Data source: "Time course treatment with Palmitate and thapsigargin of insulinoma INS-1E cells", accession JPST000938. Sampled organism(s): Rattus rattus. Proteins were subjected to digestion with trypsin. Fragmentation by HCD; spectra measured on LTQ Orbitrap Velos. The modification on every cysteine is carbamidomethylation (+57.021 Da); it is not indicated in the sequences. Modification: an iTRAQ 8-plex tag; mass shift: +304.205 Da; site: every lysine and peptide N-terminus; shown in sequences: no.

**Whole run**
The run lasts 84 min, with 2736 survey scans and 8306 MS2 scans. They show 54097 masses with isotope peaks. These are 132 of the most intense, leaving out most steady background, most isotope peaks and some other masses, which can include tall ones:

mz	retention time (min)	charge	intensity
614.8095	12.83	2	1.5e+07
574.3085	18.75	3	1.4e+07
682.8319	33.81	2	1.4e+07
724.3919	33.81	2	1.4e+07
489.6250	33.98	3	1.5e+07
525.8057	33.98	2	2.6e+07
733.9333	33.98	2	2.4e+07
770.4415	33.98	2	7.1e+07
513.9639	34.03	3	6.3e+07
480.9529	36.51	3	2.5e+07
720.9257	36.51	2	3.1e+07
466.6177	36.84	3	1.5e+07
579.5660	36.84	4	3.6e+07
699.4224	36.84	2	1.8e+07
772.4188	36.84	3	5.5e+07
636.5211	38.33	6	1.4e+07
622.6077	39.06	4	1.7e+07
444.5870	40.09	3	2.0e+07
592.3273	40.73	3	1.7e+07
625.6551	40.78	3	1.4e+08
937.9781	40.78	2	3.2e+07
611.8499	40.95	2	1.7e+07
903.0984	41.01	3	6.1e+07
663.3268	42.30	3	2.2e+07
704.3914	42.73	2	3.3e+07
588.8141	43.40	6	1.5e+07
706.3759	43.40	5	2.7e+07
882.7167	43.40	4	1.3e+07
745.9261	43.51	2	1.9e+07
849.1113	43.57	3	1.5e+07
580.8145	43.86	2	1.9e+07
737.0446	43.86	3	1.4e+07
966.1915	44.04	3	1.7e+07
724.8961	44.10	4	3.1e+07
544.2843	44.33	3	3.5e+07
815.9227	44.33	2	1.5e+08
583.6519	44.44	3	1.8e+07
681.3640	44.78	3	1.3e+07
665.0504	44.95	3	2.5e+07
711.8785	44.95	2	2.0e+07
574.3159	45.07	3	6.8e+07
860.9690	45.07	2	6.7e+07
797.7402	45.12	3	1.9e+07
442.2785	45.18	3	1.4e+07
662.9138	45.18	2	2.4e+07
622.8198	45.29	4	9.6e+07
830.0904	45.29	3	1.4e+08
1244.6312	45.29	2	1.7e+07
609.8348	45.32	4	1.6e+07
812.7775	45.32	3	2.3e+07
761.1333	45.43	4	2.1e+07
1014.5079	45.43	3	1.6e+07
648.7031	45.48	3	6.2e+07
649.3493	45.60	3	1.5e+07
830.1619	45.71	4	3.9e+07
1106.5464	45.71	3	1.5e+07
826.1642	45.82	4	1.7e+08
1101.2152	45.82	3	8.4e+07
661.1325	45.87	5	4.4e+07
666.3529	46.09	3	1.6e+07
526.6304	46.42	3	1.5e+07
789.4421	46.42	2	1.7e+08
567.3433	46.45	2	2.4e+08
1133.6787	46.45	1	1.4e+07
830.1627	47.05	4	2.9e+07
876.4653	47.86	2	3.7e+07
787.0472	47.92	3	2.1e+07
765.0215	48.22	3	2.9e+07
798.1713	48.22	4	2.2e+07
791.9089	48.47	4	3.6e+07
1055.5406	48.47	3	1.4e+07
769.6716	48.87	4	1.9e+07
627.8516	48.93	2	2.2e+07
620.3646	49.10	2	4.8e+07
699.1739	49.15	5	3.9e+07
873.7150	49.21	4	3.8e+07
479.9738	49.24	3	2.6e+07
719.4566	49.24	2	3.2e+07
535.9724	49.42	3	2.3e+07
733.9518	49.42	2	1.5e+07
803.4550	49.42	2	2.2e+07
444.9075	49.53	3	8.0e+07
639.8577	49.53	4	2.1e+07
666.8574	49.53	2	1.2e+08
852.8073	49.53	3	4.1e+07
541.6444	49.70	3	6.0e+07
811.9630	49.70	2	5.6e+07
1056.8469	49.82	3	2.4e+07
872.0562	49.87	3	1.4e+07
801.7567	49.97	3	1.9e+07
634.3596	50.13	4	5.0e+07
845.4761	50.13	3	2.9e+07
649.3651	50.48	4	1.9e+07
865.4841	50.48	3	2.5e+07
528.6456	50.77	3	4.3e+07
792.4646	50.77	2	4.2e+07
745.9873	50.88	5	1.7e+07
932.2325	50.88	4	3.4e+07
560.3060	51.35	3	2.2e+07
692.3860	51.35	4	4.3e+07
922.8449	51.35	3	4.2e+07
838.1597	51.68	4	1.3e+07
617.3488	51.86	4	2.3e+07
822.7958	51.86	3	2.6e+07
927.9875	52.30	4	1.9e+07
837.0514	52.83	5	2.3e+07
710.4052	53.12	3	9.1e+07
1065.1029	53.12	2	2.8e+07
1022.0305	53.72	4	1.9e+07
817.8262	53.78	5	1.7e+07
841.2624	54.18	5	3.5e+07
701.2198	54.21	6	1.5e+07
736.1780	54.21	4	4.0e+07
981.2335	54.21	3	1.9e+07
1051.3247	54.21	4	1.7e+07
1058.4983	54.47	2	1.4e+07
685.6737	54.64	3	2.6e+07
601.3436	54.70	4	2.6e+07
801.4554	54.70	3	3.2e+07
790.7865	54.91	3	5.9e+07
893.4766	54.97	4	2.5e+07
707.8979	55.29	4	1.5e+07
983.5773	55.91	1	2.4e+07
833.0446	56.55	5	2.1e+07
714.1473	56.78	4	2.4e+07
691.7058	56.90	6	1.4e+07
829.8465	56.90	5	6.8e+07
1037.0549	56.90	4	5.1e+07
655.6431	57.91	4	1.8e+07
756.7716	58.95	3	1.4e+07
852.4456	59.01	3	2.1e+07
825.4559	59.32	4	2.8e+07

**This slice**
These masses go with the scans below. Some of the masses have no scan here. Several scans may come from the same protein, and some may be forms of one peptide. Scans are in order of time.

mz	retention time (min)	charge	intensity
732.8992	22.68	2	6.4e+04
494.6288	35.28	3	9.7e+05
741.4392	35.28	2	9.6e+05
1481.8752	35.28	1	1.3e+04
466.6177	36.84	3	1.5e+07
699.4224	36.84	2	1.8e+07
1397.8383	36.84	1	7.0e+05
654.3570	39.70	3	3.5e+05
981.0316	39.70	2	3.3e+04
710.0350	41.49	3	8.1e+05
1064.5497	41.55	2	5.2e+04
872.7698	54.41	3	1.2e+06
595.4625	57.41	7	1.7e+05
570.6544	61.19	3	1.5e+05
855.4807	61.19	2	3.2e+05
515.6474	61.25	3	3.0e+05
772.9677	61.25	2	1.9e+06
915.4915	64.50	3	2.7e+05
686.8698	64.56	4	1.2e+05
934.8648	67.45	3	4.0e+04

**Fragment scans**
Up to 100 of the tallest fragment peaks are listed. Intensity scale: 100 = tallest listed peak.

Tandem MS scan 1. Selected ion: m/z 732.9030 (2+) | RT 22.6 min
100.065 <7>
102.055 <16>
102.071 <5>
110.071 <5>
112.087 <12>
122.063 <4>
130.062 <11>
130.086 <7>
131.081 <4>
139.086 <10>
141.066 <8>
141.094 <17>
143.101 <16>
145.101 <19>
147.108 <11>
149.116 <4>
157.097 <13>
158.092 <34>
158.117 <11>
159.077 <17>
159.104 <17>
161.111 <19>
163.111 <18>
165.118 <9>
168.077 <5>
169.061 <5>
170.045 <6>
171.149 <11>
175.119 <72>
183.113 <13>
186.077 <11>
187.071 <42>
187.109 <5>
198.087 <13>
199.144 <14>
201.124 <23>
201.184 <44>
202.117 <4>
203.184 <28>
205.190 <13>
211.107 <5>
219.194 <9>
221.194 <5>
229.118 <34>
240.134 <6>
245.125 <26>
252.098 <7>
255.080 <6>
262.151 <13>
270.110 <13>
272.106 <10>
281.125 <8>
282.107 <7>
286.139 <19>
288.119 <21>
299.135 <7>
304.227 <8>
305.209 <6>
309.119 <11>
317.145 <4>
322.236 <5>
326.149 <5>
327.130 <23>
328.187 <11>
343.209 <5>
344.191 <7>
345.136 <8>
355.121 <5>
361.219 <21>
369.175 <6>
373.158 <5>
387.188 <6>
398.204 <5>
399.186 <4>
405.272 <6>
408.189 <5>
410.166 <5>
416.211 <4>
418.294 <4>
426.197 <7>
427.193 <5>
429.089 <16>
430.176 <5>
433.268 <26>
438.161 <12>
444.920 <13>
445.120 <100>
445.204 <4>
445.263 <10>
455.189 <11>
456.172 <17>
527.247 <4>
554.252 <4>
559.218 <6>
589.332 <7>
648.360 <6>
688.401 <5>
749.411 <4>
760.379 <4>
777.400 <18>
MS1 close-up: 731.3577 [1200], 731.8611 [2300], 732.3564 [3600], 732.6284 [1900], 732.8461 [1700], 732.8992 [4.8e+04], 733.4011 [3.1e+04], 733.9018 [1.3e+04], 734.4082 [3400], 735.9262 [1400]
Call: QGTGEVVEVSR (99%)
From: Caspase recruitment domain family, member 6 (Card6, D3ZVT3, Rattus norvegicus)
Assigned peaks: y1 = 175.119, y1-NH3 = 158.092, y2-NH3 = 245.125, b1 = 433.268, internal TGE = 288.119, y3 = 361.219, internal GEV = 286.139, b5 = 777.400, Imm-E = 102.055, y2 = 262.151, internal TGE-H2O = 270.110, Imm-R-NH3 = 112.087, internal EVV = 328.187, internal GTGE = 345.136, y5 = 589.332, y3-NH3 = 344.191, internal TGEV = 387.188, intact tag = 305.209, b4 = 648.360, a1 = 405.272, y3-H2O = 343.209, y6 = 688.401, b5-NH3 = 760.379, a5 = 749.411

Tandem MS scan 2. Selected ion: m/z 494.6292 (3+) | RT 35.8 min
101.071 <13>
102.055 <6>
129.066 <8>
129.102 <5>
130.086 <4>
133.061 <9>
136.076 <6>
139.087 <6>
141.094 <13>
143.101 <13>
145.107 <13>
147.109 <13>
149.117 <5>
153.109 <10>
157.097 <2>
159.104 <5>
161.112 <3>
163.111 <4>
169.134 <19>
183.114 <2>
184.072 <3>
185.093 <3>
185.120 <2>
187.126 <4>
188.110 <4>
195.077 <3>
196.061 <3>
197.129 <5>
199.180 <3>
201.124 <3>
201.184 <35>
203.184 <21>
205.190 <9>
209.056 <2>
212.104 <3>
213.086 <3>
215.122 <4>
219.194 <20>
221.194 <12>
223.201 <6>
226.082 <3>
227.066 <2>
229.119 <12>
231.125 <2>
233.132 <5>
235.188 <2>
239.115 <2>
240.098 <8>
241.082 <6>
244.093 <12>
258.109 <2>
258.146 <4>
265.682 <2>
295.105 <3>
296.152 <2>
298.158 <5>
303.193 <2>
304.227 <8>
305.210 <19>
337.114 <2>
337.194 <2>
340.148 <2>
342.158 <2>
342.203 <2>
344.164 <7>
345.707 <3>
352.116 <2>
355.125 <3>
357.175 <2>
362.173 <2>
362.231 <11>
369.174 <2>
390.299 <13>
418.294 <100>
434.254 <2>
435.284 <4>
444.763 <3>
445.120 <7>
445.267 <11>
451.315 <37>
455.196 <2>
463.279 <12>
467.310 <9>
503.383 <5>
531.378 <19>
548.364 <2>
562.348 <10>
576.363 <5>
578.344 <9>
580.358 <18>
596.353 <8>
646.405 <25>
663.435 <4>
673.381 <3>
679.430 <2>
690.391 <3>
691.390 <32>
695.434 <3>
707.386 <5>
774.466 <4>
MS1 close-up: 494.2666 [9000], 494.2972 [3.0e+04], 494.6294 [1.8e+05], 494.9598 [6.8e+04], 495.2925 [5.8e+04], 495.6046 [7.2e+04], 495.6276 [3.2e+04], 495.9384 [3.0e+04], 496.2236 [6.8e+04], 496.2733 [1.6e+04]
Call: LLDQQEK (99%)
From: Solute carrier family 38 member 10 (Slc38a10, E9PT23, Rattus norvegicus)
Assigned peaks: b1 = 418.294, y1 = 451.315, y3-NH3 = 691.390, b3 = 646.405, intact tag = 305.210, b2 = 531.378, y2 = 580.358, a1 = 390.299, Imm-Q = 101.071, y2-H2O = 562.348, Imm-E = 102.055, a2 = 503.383, b4 = 774.466, y3-H2O 2+ = 345.707, internal LDQ = 357.175

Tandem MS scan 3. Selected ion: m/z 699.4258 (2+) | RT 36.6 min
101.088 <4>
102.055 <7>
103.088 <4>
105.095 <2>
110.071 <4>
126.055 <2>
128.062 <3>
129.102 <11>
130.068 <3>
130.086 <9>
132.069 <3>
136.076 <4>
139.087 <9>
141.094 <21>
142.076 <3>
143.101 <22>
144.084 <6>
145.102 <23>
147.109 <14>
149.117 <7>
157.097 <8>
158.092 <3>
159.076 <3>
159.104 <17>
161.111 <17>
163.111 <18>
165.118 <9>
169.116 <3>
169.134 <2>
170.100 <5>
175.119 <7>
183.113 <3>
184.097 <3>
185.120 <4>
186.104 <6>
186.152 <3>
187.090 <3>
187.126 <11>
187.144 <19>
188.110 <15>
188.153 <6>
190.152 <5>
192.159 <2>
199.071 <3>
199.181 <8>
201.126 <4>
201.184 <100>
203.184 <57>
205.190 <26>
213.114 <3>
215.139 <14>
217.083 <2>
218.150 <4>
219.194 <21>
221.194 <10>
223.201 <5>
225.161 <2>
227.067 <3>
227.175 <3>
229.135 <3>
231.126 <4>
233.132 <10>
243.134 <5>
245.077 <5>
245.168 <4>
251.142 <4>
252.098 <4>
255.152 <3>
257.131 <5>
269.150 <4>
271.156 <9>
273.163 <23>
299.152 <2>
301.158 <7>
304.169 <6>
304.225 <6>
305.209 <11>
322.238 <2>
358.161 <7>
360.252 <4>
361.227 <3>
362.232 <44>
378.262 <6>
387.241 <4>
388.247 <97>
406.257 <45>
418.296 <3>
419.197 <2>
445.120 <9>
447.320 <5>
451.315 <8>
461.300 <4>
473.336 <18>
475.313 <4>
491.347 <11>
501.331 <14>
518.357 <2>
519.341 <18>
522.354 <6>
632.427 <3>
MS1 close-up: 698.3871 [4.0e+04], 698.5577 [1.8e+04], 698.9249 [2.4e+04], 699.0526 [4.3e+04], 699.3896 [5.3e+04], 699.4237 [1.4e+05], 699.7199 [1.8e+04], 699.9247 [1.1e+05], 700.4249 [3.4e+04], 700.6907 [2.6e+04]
Call: TIIEDAK (90%)
From: MICOS complex subunit Mic60 (Immt, Q3KR86, Rattus norvegicus)
Assigned peaks: b1 = 406.257, b2 = 519.341, b2-H2O = 501.331, intact tag = 305.209, a2 = 491.347, y1 = 451.315, Imm-E = 102.055, a1 = 378.262, y2 = 522.354, b3 = 632.427

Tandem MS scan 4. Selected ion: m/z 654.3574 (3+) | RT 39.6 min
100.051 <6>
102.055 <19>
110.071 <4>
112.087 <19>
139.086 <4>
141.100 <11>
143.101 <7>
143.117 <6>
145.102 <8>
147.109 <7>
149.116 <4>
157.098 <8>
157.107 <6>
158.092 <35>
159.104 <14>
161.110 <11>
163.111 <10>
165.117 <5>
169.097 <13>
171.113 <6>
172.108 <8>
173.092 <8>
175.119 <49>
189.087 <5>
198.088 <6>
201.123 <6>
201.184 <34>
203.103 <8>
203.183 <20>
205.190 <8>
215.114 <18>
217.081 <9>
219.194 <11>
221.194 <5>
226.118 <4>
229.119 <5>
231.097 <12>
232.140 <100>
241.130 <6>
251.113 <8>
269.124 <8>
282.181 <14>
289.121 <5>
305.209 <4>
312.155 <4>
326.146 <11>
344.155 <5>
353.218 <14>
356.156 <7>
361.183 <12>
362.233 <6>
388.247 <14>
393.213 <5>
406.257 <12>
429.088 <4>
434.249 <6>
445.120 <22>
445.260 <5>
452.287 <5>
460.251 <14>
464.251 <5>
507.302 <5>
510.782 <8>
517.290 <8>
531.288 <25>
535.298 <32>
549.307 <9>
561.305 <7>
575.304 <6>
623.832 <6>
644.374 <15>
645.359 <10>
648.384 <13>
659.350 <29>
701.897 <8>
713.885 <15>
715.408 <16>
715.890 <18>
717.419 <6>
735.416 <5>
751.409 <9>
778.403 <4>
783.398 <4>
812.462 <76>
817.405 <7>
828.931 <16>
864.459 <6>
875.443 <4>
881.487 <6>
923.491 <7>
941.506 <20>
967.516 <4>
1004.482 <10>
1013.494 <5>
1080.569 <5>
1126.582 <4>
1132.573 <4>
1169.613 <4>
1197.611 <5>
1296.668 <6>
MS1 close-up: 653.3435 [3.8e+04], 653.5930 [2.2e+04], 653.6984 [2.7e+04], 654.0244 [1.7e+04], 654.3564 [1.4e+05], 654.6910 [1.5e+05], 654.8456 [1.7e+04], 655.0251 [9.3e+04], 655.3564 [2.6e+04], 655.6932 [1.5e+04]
Call: TELSEREPALAVEGR (99%)
From: Peptidylprolyl isomerase domain and WD repeat-containing protein 1 (Ppwd1, A6I5F6, Rattus norvegicus)
Assigned peaks: y2 = 232.140, y8 = 812.462, y1 = 175.119, y1-NH3 = 158.092, b2 = 535.298, b9 2+ = 659.350, y5 = 531.288, y9 = 941.506, Imm-R-NH3 = 112.087, Imm-E = 102.055, y2-NH3 = 215.114, b10 2+ = 715.890, y7 = 715.408, y13 2+ = 713.885, y6 = 644.374, internal PALA = 353.218, internal PAL = 282.181, y4 = 460.251, b3 = 648.384, internal PA = 169.097, y3 = 361.183, b1 = 406.257, internal PA-CO = 141.100, y10 2+ = 549.307, b11 2+ = 751.409, internal SE = 217.081, b6 2+ = 510.782, b2-H2O = 517.290, y9-H2O = 923.491, y12-NH3 = 1296.668, y1-H2O = 157.107, internal AV-CO = 143.117, b5 = 864.459, internal AV = 171.113, internal LS = 201.123, b8 2+ = 623.832, b7 2+ = 575.304, internal PALAV = 452.287, y3-NH3 = 344.155, a2 = 507.302, internal VE = 229.119, b4 = 735.416, y10-NH3 = 1080.569, internal SE-CO = 189.087, intact tag = 305.209, b7-NH3 = 1132.573, y14 2+ = 778.403

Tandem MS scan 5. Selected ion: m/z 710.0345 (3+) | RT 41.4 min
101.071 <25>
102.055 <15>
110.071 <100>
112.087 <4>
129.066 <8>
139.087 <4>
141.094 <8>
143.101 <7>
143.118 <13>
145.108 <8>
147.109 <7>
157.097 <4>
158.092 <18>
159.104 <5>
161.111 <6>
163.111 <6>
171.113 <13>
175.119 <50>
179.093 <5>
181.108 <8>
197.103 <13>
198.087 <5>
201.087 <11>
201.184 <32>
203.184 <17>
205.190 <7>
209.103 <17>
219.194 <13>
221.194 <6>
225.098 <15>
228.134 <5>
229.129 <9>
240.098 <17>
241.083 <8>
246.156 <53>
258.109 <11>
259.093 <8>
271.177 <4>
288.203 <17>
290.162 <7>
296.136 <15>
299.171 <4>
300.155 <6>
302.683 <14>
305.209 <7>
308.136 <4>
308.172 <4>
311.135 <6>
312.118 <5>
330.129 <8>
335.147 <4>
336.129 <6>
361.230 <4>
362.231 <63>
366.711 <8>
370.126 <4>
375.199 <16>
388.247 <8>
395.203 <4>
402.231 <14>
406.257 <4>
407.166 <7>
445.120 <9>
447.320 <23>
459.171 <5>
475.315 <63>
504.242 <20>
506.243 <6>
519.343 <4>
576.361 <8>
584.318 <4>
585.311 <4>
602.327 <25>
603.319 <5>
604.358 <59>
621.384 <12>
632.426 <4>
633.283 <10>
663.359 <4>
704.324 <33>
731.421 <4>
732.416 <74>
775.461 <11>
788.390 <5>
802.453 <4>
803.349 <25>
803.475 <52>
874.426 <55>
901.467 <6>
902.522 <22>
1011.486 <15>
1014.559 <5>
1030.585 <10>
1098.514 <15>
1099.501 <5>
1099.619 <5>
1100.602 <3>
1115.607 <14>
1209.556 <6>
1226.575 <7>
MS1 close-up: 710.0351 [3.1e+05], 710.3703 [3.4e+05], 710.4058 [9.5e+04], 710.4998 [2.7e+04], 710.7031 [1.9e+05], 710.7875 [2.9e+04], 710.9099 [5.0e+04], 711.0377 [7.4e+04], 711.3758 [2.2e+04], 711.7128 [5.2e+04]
Call: GIEQAVQSHAVAEEEAR (99%)
From: MICOS complex subunit Mic60 (Immt, Q3KR86, Rattus norvegicus)
Assigned peaks: Imm-H = 110.071, b4 = 732.416, b1 = 362.231, b2 = 475.315, b3 = 604.358, y8 = 874.426, y2 = 246.156, y1 = 175.119, y6 = 704.324, Imm-Q = 101.071, a2 = 447.320, b6 = 902.522, y4 = 504.242, y1-NH3 = 158.092, internal HA = 209.103, internal EQ-H2O = 240.098, y3 = 375.199, internal SH = 225.098, y9 = 1011.486, internal SHA = 296.136, Imm-E = 102.055, y10 = 1098.514, internal AV-CO = 143.118, internal SH-CO = 197.103, internal AV = 171.113, internal AE = 201.087, internal EQ = 258.109, b7 = 1030.585, y5 = 633.283, y2-NH3 = 229.129, internal HA-CO = 181.108, internal EE = 259.093, internal AEE = 330.129, internal EE-H2O = 241.083, a3 = 576.361, y11 = 1226.575, intact tag = 305.209, internal VAE = 300.155, y11-NH3 = 1209.556, y9 2+ = 506.243, y10 13C = 1099.501, internal AEE-H2O = 312.118, b8-H2O = 1099.619, internal AEEE = 459.171, internal VQ = 228.134, Imm-R-NH3 = 112.087, b10 2+ = 663.359, y5-H2O 2+ = 308.136, internal SHAV = 395.203, internal QAV = 299.171, internal HAV = 308.172, b8-NH3 = 1100.602

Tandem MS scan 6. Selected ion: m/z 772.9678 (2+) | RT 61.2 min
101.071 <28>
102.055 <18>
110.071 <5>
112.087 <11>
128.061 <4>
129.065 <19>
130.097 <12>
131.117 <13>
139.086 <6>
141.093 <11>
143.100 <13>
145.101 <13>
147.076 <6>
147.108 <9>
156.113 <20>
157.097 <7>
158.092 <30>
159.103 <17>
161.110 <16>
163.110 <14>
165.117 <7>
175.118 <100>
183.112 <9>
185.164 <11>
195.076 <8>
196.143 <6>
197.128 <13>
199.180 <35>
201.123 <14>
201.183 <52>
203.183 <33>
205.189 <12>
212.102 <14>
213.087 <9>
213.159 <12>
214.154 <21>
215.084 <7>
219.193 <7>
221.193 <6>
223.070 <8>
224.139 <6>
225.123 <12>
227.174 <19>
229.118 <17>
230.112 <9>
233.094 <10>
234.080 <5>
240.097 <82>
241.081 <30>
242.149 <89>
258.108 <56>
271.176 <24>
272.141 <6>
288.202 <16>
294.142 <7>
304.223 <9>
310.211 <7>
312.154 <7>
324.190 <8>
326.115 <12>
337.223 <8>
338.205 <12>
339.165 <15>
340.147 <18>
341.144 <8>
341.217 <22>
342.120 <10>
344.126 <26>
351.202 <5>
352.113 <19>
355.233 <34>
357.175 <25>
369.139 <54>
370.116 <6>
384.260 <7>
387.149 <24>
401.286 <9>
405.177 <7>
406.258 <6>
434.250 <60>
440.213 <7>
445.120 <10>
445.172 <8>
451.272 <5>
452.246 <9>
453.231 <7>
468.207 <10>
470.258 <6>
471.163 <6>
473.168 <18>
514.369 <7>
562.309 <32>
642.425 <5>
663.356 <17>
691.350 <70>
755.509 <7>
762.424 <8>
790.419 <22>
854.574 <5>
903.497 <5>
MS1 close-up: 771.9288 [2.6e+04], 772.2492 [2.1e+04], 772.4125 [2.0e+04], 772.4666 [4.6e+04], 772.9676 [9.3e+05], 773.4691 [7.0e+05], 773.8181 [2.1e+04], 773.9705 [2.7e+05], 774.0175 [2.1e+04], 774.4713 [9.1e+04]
Call: EQEVLQLLIR (99%)
From: Ankyrin repeat domain containing 50 (Ankrd50, F1LWB9, Rattus norvegicus)
Assigned peaks: y1 = 175.118, b3 = 691.350, b1 = 434.250, internal LQL = 355.233, b2 = 562.309, y1-NH3 = 158.092, Imm-Q = 101.071, internal QEV = 357.175, y2-NH3 = 271.176, internal VLQ = 341.217, b4 = 790.419, Imm-E = 102.055, a3 = 663.356, y2 = 288.202, internal QEV-H2O = 339.165, Imm-R-NH3 = 112.087, y3 = 401.286, a4 = 762.424, y3-NH3 = 384.260, y6 = 755.509, y4 = 514.369, a1 = 406.258, internal QEVL = 470.258, y7 = 854.574, y5 = 642.425, b5 = 903.497

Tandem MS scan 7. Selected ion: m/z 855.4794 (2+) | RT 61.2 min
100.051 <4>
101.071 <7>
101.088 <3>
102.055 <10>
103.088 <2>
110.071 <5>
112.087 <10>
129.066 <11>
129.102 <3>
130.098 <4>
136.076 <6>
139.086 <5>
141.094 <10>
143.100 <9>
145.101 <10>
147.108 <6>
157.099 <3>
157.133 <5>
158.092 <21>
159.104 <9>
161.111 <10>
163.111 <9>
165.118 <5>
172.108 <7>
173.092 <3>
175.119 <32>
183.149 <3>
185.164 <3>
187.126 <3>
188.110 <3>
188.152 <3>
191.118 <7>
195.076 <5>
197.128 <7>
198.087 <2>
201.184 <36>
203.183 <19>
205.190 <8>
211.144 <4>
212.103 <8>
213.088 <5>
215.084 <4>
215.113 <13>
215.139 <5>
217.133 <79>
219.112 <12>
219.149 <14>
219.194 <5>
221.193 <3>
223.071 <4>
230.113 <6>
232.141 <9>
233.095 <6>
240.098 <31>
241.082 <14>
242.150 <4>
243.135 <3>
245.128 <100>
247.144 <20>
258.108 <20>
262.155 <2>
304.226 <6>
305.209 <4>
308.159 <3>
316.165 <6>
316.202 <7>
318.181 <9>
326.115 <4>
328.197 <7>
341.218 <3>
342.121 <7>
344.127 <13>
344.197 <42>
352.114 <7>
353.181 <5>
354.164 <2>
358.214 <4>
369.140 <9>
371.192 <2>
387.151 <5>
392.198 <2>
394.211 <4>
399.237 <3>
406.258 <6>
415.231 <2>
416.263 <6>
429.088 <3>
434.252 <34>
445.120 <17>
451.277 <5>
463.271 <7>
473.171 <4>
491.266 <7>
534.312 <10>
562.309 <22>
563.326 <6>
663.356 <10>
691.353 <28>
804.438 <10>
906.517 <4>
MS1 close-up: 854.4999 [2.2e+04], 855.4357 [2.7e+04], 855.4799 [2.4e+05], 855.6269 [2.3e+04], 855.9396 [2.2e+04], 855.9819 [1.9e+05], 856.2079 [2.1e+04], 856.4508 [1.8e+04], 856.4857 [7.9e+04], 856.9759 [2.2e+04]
Call: EQEIPFVFALGR (99%)
From: SECIS binding protein 2-like (Secisbp2l, D4A7V0, Rattus norvegicus)
Assigned peaks: internal PFV = 344.197, b1 = 434.252, y1 = 175.119, b3 = 691.353, b2 = 562.309, y1-NH3 = 158.092, y2-NH3 = 215.113, Imm-E = 102.055, Imm-R-NH3 = 112.087, a3 = 663.356, b4 = 804.438, a2 = 534.312, y2 = 232.141, internal VFA = 318.181, Imm-Q = 101.071, y3-NH3 = 328.197, internal PFVF = 491.266, y5 = 563.326, y4 = 416.263, a1 = 406.258, internal QEI-H2O = 353.181, internal ALG = 242.150, internal FVF = 394.211, intact tag = 305.209, internal IPF = 358.214, y8 = 906.517, y4-NH3 = 399.237, internal QEI = 371.192

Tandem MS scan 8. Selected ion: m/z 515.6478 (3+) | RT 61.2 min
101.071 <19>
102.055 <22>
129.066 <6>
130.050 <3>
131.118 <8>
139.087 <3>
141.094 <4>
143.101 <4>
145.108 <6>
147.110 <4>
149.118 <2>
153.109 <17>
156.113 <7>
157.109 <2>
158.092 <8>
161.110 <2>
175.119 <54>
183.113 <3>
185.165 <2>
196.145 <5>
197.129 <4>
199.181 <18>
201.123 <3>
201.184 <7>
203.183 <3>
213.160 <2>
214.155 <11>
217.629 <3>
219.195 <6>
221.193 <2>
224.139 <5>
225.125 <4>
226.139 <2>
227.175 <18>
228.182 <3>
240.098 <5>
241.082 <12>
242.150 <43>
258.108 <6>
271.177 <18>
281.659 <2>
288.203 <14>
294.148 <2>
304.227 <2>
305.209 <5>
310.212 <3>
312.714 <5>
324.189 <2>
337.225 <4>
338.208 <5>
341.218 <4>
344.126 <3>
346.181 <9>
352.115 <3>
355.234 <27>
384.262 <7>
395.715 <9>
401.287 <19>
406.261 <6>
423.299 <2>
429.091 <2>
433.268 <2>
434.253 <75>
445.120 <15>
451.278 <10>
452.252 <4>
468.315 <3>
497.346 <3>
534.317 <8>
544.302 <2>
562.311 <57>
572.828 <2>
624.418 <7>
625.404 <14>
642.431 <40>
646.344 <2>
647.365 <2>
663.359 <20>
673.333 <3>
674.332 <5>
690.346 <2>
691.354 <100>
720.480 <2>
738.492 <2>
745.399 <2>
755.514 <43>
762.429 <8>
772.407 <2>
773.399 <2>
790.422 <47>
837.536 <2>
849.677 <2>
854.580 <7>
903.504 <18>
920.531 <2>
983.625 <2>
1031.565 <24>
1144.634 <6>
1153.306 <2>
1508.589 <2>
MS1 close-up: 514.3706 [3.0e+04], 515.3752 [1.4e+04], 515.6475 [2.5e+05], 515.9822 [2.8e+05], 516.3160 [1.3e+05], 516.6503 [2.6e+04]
Same neutral mass as scan 6, at another charge and at about the same time. Shared peaks include that scan's b4, b5, y1, y2, y3, y5, y6 and y7.
Call: EQEVLQLLIR (99%)
From: Ankyrin repeat domain containing 50 (Ankrd50, F1LWB9, Rattus norvegicus)
Assigned peaks: b3 = 691.354, b1 = 434.253, b2 = 562.311, y1 = 175.119, b4 = 790.422, y6 = 755.514, internal LQ = 242.150, y5 = 642.431, internal LQL = 355.234, b6 = 1031.565, Imm-E = 102.055, a3 = 663.359, Imm-Q = 101.071, y3 = 401.287, internal LL-CO = 199.181, internal LL = 227.175, b5 = 903.504, y2-NH3 = 271.177, y5-NH3 = 625.404, y2 = 288.203, internal LQ-CO = 214.155, a2 = 534.317, a4 = 762.429, y1-NH3 = 158.092, y3-NH3 = 384.262, y7 = 854.580, internal QE = 258.108, b7 = 1144.634, a1 = 406.261, b3-NH3 = 674.332, internal QE-H2O = 240.098, intact tag = 305.209, internal VLQ = 341.218, internal LQLL = 468.315, internal LL 13C = 228.182, b3-H2O = 673.333, y4-NH3 = 497.346, internal VL = 213.160, internal VL-CO = 185.165, y8 = 983.625, b4-H2O = 772.407, b2-H2O = 544.302, y6-NH3 = 738.492, y1-H2O = 157.109, b4-NH3 = 773.399

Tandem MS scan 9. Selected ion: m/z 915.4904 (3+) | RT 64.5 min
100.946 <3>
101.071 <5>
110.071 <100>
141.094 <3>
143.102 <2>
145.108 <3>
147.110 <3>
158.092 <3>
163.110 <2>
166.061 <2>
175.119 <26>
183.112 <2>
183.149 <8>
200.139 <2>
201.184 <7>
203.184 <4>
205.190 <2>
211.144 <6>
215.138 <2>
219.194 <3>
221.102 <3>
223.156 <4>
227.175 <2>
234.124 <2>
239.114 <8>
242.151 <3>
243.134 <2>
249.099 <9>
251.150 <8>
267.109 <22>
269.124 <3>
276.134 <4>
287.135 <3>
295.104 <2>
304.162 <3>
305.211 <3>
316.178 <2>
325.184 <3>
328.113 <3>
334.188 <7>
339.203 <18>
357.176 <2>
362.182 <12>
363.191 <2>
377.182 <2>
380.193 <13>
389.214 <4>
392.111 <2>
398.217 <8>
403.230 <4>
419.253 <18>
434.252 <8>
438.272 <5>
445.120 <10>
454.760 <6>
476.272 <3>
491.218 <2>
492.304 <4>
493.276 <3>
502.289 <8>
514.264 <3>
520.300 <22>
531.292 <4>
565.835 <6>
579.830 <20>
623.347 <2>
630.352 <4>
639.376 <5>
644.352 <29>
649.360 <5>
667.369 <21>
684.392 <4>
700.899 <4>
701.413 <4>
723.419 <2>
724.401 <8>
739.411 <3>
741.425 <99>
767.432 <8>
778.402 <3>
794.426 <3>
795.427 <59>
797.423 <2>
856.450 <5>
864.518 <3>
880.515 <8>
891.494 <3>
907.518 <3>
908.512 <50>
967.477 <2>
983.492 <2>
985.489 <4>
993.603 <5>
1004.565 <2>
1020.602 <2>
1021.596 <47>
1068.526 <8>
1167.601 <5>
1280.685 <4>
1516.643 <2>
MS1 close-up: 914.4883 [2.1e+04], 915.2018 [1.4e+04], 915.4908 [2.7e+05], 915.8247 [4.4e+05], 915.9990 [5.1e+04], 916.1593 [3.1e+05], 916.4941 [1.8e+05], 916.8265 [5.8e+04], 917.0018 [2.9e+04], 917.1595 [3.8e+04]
Call: NTFQLLHEILVM(ox)EDPIQVER (99%)
From: ubiquitinyl hydrolase 1 (Usp24, A0A8I6A2B7, Rattus norvegicus)
Assigned peaks: Imm-H = 110.071, y6 = 741.425, b4 = 795.427, b5 = 908.512, b6 = 1021.596, y1 = 175.119, b2 = 520.300, internal HE = 267.109, b3 = 667.369, b7 2+ = 579.830, b1 = 419.253, internal PIQ = 339.203, internal LHE = 380.193, internal LHE-H2O = 362.182, internal HE-H2O = 249.099, b2-H2O = 502.289, internal LH = 251.150, a4 = 767.432, internal PI-CO = 183.149, a5 = 880.515, y6-NH3 = 724.401, internal HE-CO = 239.114, y9-CH4SO = 1068.526, internal PI = 211.144, y10-CH4SO = 1167.601, a3 = 639.376, Imm-Q = 101.071, y7 = 856.450, internal PIQV = 438.272, a6 = 993.603, b3-H2O = 649.360, internal LH-CO = 223.156, b9 2+ = 700.899, y11-CH4SO = 1280.685, y3 = 403.230, y8 = 985.489, internal FQ = 276.134, a2 = 492.304, internal FQL = 389.214, y4 = 531.292, internal LLHE = 493.276, b4-NH3 = 778.402, y2 = 304.162, y4-NH3 = 514.264, y1-NH3 = 158.092, internal QL = 242.151, b5-NH3 = 891.494, intact tag = 305.211, y2-NH3 = 287.135, internal QVE = 357.176, internal LHE-H2O 13C = 363.191, y6-H2O = 723.419, internal M(ox)ED = 392.111, internal EI = 243.134, internal EI-CO = 215.138, b6-NH3 = 1004.565, y8-H2O = 967.477, internal LL = 227.175, internal TFQ = 377.182

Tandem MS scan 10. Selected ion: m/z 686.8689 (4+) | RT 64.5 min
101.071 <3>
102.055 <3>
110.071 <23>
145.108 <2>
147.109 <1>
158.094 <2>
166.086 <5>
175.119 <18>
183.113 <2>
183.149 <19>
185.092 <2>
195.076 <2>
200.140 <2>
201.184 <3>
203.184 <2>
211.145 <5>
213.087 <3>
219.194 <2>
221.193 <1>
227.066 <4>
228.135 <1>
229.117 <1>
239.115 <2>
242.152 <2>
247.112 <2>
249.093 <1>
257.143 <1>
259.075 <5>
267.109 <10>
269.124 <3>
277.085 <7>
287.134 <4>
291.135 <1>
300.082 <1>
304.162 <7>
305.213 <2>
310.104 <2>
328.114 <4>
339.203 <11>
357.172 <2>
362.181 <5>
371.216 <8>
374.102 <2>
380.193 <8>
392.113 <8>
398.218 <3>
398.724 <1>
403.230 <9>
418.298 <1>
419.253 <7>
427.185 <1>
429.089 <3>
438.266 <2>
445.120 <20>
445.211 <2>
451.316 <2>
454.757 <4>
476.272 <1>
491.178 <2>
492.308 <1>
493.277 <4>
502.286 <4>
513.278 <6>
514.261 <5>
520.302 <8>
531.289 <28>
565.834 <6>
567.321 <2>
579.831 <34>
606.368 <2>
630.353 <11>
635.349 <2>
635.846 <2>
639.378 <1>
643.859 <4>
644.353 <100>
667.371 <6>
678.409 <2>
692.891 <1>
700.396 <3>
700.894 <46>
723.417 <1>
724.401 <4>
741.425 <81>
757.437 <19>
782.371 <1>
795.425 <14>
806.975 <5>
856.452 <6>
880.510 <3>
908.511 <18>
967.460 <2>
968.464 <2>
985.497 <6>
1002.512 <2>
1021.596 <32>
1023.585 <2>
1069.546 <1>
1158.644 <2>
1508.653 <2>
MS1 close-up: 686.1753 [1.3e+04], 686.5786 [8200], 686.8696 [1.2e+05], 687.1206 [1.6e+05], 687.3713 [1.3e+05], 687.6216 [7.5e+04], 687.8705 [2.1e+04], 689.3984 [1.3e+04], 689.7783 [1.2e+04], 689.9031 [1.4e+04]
The same neutral mass as scan 9, in a different charge state and at about the same time. Recurring here: scan 9's b9 2+, y1, y2, y3, y4, y6, y7 and y8.
Call: NTFQLLHEILVM(ox)EDPIQVER (99%)
From: ubiquitinyl hydrolase 1 (Usp24, A0A8I6A2B7, Rattus norvegicus)
Assigned peaks: y6 = 741.425, b9 2+ = 700.894, b7 2+ = 579.831, b6 = 1021.596, y4 = 531.289, Imm-H = 110.071, b10 2+ = 757.437, internal PI-CO = 183.149, b5 = 908.511, y1 = 175.119, b4 = 795.425, internal PIQ = 339.203, internal HE = 267.109, y3 = 403.230, internal M(ox)ED = 392.113, y6 2+ = 371.216, b2 = 520.302, internal LHE = 380.193, b1 = 419.253, internal M(ox)E = 277.085, y2 = 304.162, y8 = 985.497, y7 = 856.452, b3 = 667.371, y4-H2O = 513.278, y4-NH3 = 514.261, internal PI = 211.145, b11 2+ = 806.975, internal M(ox)E-H2O = 259.075, internal LHE-H2O = 362.181, y6-NH3 = 724.401, internal LLHE = 493.277, b2-H2O = 502.286, y2-NH3 = 287.134, Imm-E = 102.055, internal DP = 213.087, Imm-Q = 101.071, a5 = 880.510, internal VM(ox) = 247.112, internal VM(ox)ED = 491.178, b8-NH3 2+ = 635.846, internal M(ox)ED-H2O = 374.102, y1-NH3 = 158.094, internal QV-CO = 200.140, b14 2+ = 1002.512, internal QL = 242.152, internal PIQVE = 567.321, internal QVE = 357.172, b7 = 1158.644, y8-NH3 = 968.464, b8-H2O 2+ = 635.349, internal PIQV = 438.266, intact tag = 305.213, internal HE-CO = 239.115, internal DP-CO = 185.092, y4-H2O 2+ = 257.143, internal QV = 228.135, a2 = 492.308, internal VE = 229.117, internal M(ox)E-CO = 249.093, y6-H2O = 723.417, a3 = 639.378

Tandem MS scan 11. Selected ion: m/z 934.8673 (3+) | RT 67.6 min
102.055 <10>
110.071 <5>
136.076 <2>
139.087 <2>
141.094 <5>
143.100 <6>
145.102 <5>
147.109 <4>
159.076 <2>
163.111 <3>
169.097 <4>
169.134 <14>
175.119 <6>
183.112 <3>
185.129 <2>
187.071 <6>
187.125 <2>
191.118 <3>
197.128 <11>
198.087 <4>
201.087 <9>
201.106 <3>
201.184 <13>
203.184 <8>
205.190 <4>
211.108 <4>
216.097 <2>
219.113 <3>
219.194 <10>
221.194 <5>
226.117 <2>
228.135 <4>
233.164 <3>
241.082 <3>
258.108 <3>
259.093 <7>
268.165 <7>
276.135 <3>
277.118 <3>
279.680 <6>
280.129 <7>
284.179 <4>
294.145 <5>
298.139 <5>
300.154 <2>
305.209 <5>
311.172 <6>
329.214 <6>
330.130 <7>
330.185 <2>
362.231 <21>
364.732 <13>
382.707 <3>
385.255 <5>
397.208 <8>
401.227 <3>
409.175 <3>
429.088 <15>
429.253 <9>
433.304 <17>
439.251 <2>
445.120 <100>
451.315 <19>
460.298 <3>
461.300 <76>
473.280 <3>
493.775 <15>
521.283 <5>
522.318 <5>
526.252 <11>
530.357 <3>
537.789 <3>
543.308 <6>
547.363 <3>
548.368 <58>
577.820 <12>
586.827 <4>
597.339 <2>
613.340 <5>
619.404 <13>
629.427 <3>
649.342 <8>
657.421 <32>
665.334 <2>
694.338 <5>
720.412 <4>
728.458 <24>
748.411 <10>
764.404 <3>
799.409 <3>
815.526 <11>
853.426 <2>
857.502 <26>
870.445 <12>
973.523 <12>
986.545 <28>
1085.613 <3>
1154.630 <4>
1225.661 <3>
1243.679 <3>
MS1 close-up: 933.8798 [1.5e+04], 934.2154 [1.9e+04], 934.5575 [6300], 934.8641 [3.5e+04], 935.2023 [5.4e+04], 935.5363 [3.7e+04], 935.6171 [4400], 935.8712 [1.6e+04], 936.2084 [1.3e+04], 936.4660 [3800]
Call: GVPVAEEVSALFAGELNPVAPK (99%)
From: AP-3 complex subunit delta-1 (Ap3d1, F7F0K5, Rattus norvegicus)
Assigned peaks: b2 = 461.300, y2 = 548.368, b4 = 657.421, b7 = 986.545, b6 = 857.502, b5 = 728.458, b1 = 362.231, y1 = 451.315, a2 = 433.304, internal VP-CO = 169.134, y3 = 619.404, internal VP = 197.128, internal PVAEE = 526.252, y5 = 815.526, Imm-E = 102.055, internal AE = 201.087, internal PVAE = 397.208, internal PVA = 268.165, internal AEE = 330.130, internal EE = 259.093, internal NPV = 311.172, internal GE = 187.071, intact tag = 305.209, b9-H2O = 1154.630, internal AP = 169.097, internal LN = 228.135, a4 = 629.427, b8 = 1085.613, internal AGE = 258.108, internal FAG = 276.135, b10-H2O = 1225.661, a3 = 530.357, internal FA-CO = 191.118, b10 = 1243.679, internal FA = 219.113, internal EE-H2O = 241.082, internal SA = 159.076, internal VAE = 300.154, internal AL = 185.129

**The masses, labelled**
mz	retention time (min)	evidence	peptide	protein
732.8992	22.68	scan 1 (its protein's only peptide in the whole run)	QGTGEVVEVSR	Card6 (rests on one peptide)
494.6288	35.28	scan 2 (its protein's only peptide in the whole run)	LLDQQEK	Slc38a10 (rests on one peptide)
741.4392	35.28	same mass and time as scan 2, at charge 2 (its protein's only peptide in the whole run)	LLDQQEK	Slc38a10 (rests on one peptide)
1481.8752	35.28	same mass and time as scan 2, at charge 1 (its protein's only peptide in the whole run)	LLDQQEK	Slc38a10 (rests on one peptide)
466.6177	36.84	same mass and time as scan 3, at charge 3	TIIEDAK	Immt
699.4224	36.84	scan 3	TIIEDAK	Immt
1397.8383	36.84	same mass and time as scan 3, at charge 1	TIIEDAK	Immt
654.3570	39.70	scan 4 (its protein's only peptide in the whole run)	TELSEREPALAVEGR	Ppwd1 (rests on one peptide)
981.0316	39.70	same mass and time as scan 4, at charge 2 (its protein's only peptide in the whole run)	TELSEREPALAVEGR	Ppwd1 (rests on one peptide)
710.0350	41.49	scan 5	GIEQAVQSHAVAEEEAR	Immt
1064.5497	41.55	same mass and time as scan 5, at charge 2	GIEQAVQSHAVAEEEAR	Immt
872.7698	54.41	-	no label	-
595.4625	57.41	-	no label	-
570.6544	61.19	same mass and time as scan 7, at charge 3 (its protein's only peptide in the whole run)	EQEIPFVFALGR	Secisbp2l (rests on one peptide)
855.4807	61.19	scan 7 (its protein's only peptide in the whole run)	EQEIPFVFALGR	Secisbp2l (rests on one peptide)
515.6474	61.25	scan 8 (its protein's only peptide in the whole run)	EQEVLQLLIR	Ankrd50 (rests on one peptide)
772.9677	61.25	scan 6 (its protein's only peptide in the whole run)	EQEVLQLLIR	Ankrd50 (rests on one peptide)
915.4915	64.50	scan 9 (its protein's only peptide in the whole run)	NTFQLLHEILVM(ox)EDPIQVER	Usp24 (rests on one peptide)
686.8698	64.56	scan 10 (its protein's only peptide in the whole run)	NTFQLLHEILVM(ox)EDPIQVER	Usp24 (rests on one peptide)
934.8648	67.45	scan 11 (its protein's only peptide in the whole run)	GVPVAEEVSALFAGELNPVAPK	Ap3d1 (rests on one peptide)

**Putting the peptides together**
- Scans 3 and 5: 2 peptides of MICOS complex subunit Mic60 (Immt, Q3KR86, Rattus norvegicus). These scans cover residues 259-265 and 500-516 of its 609 residues.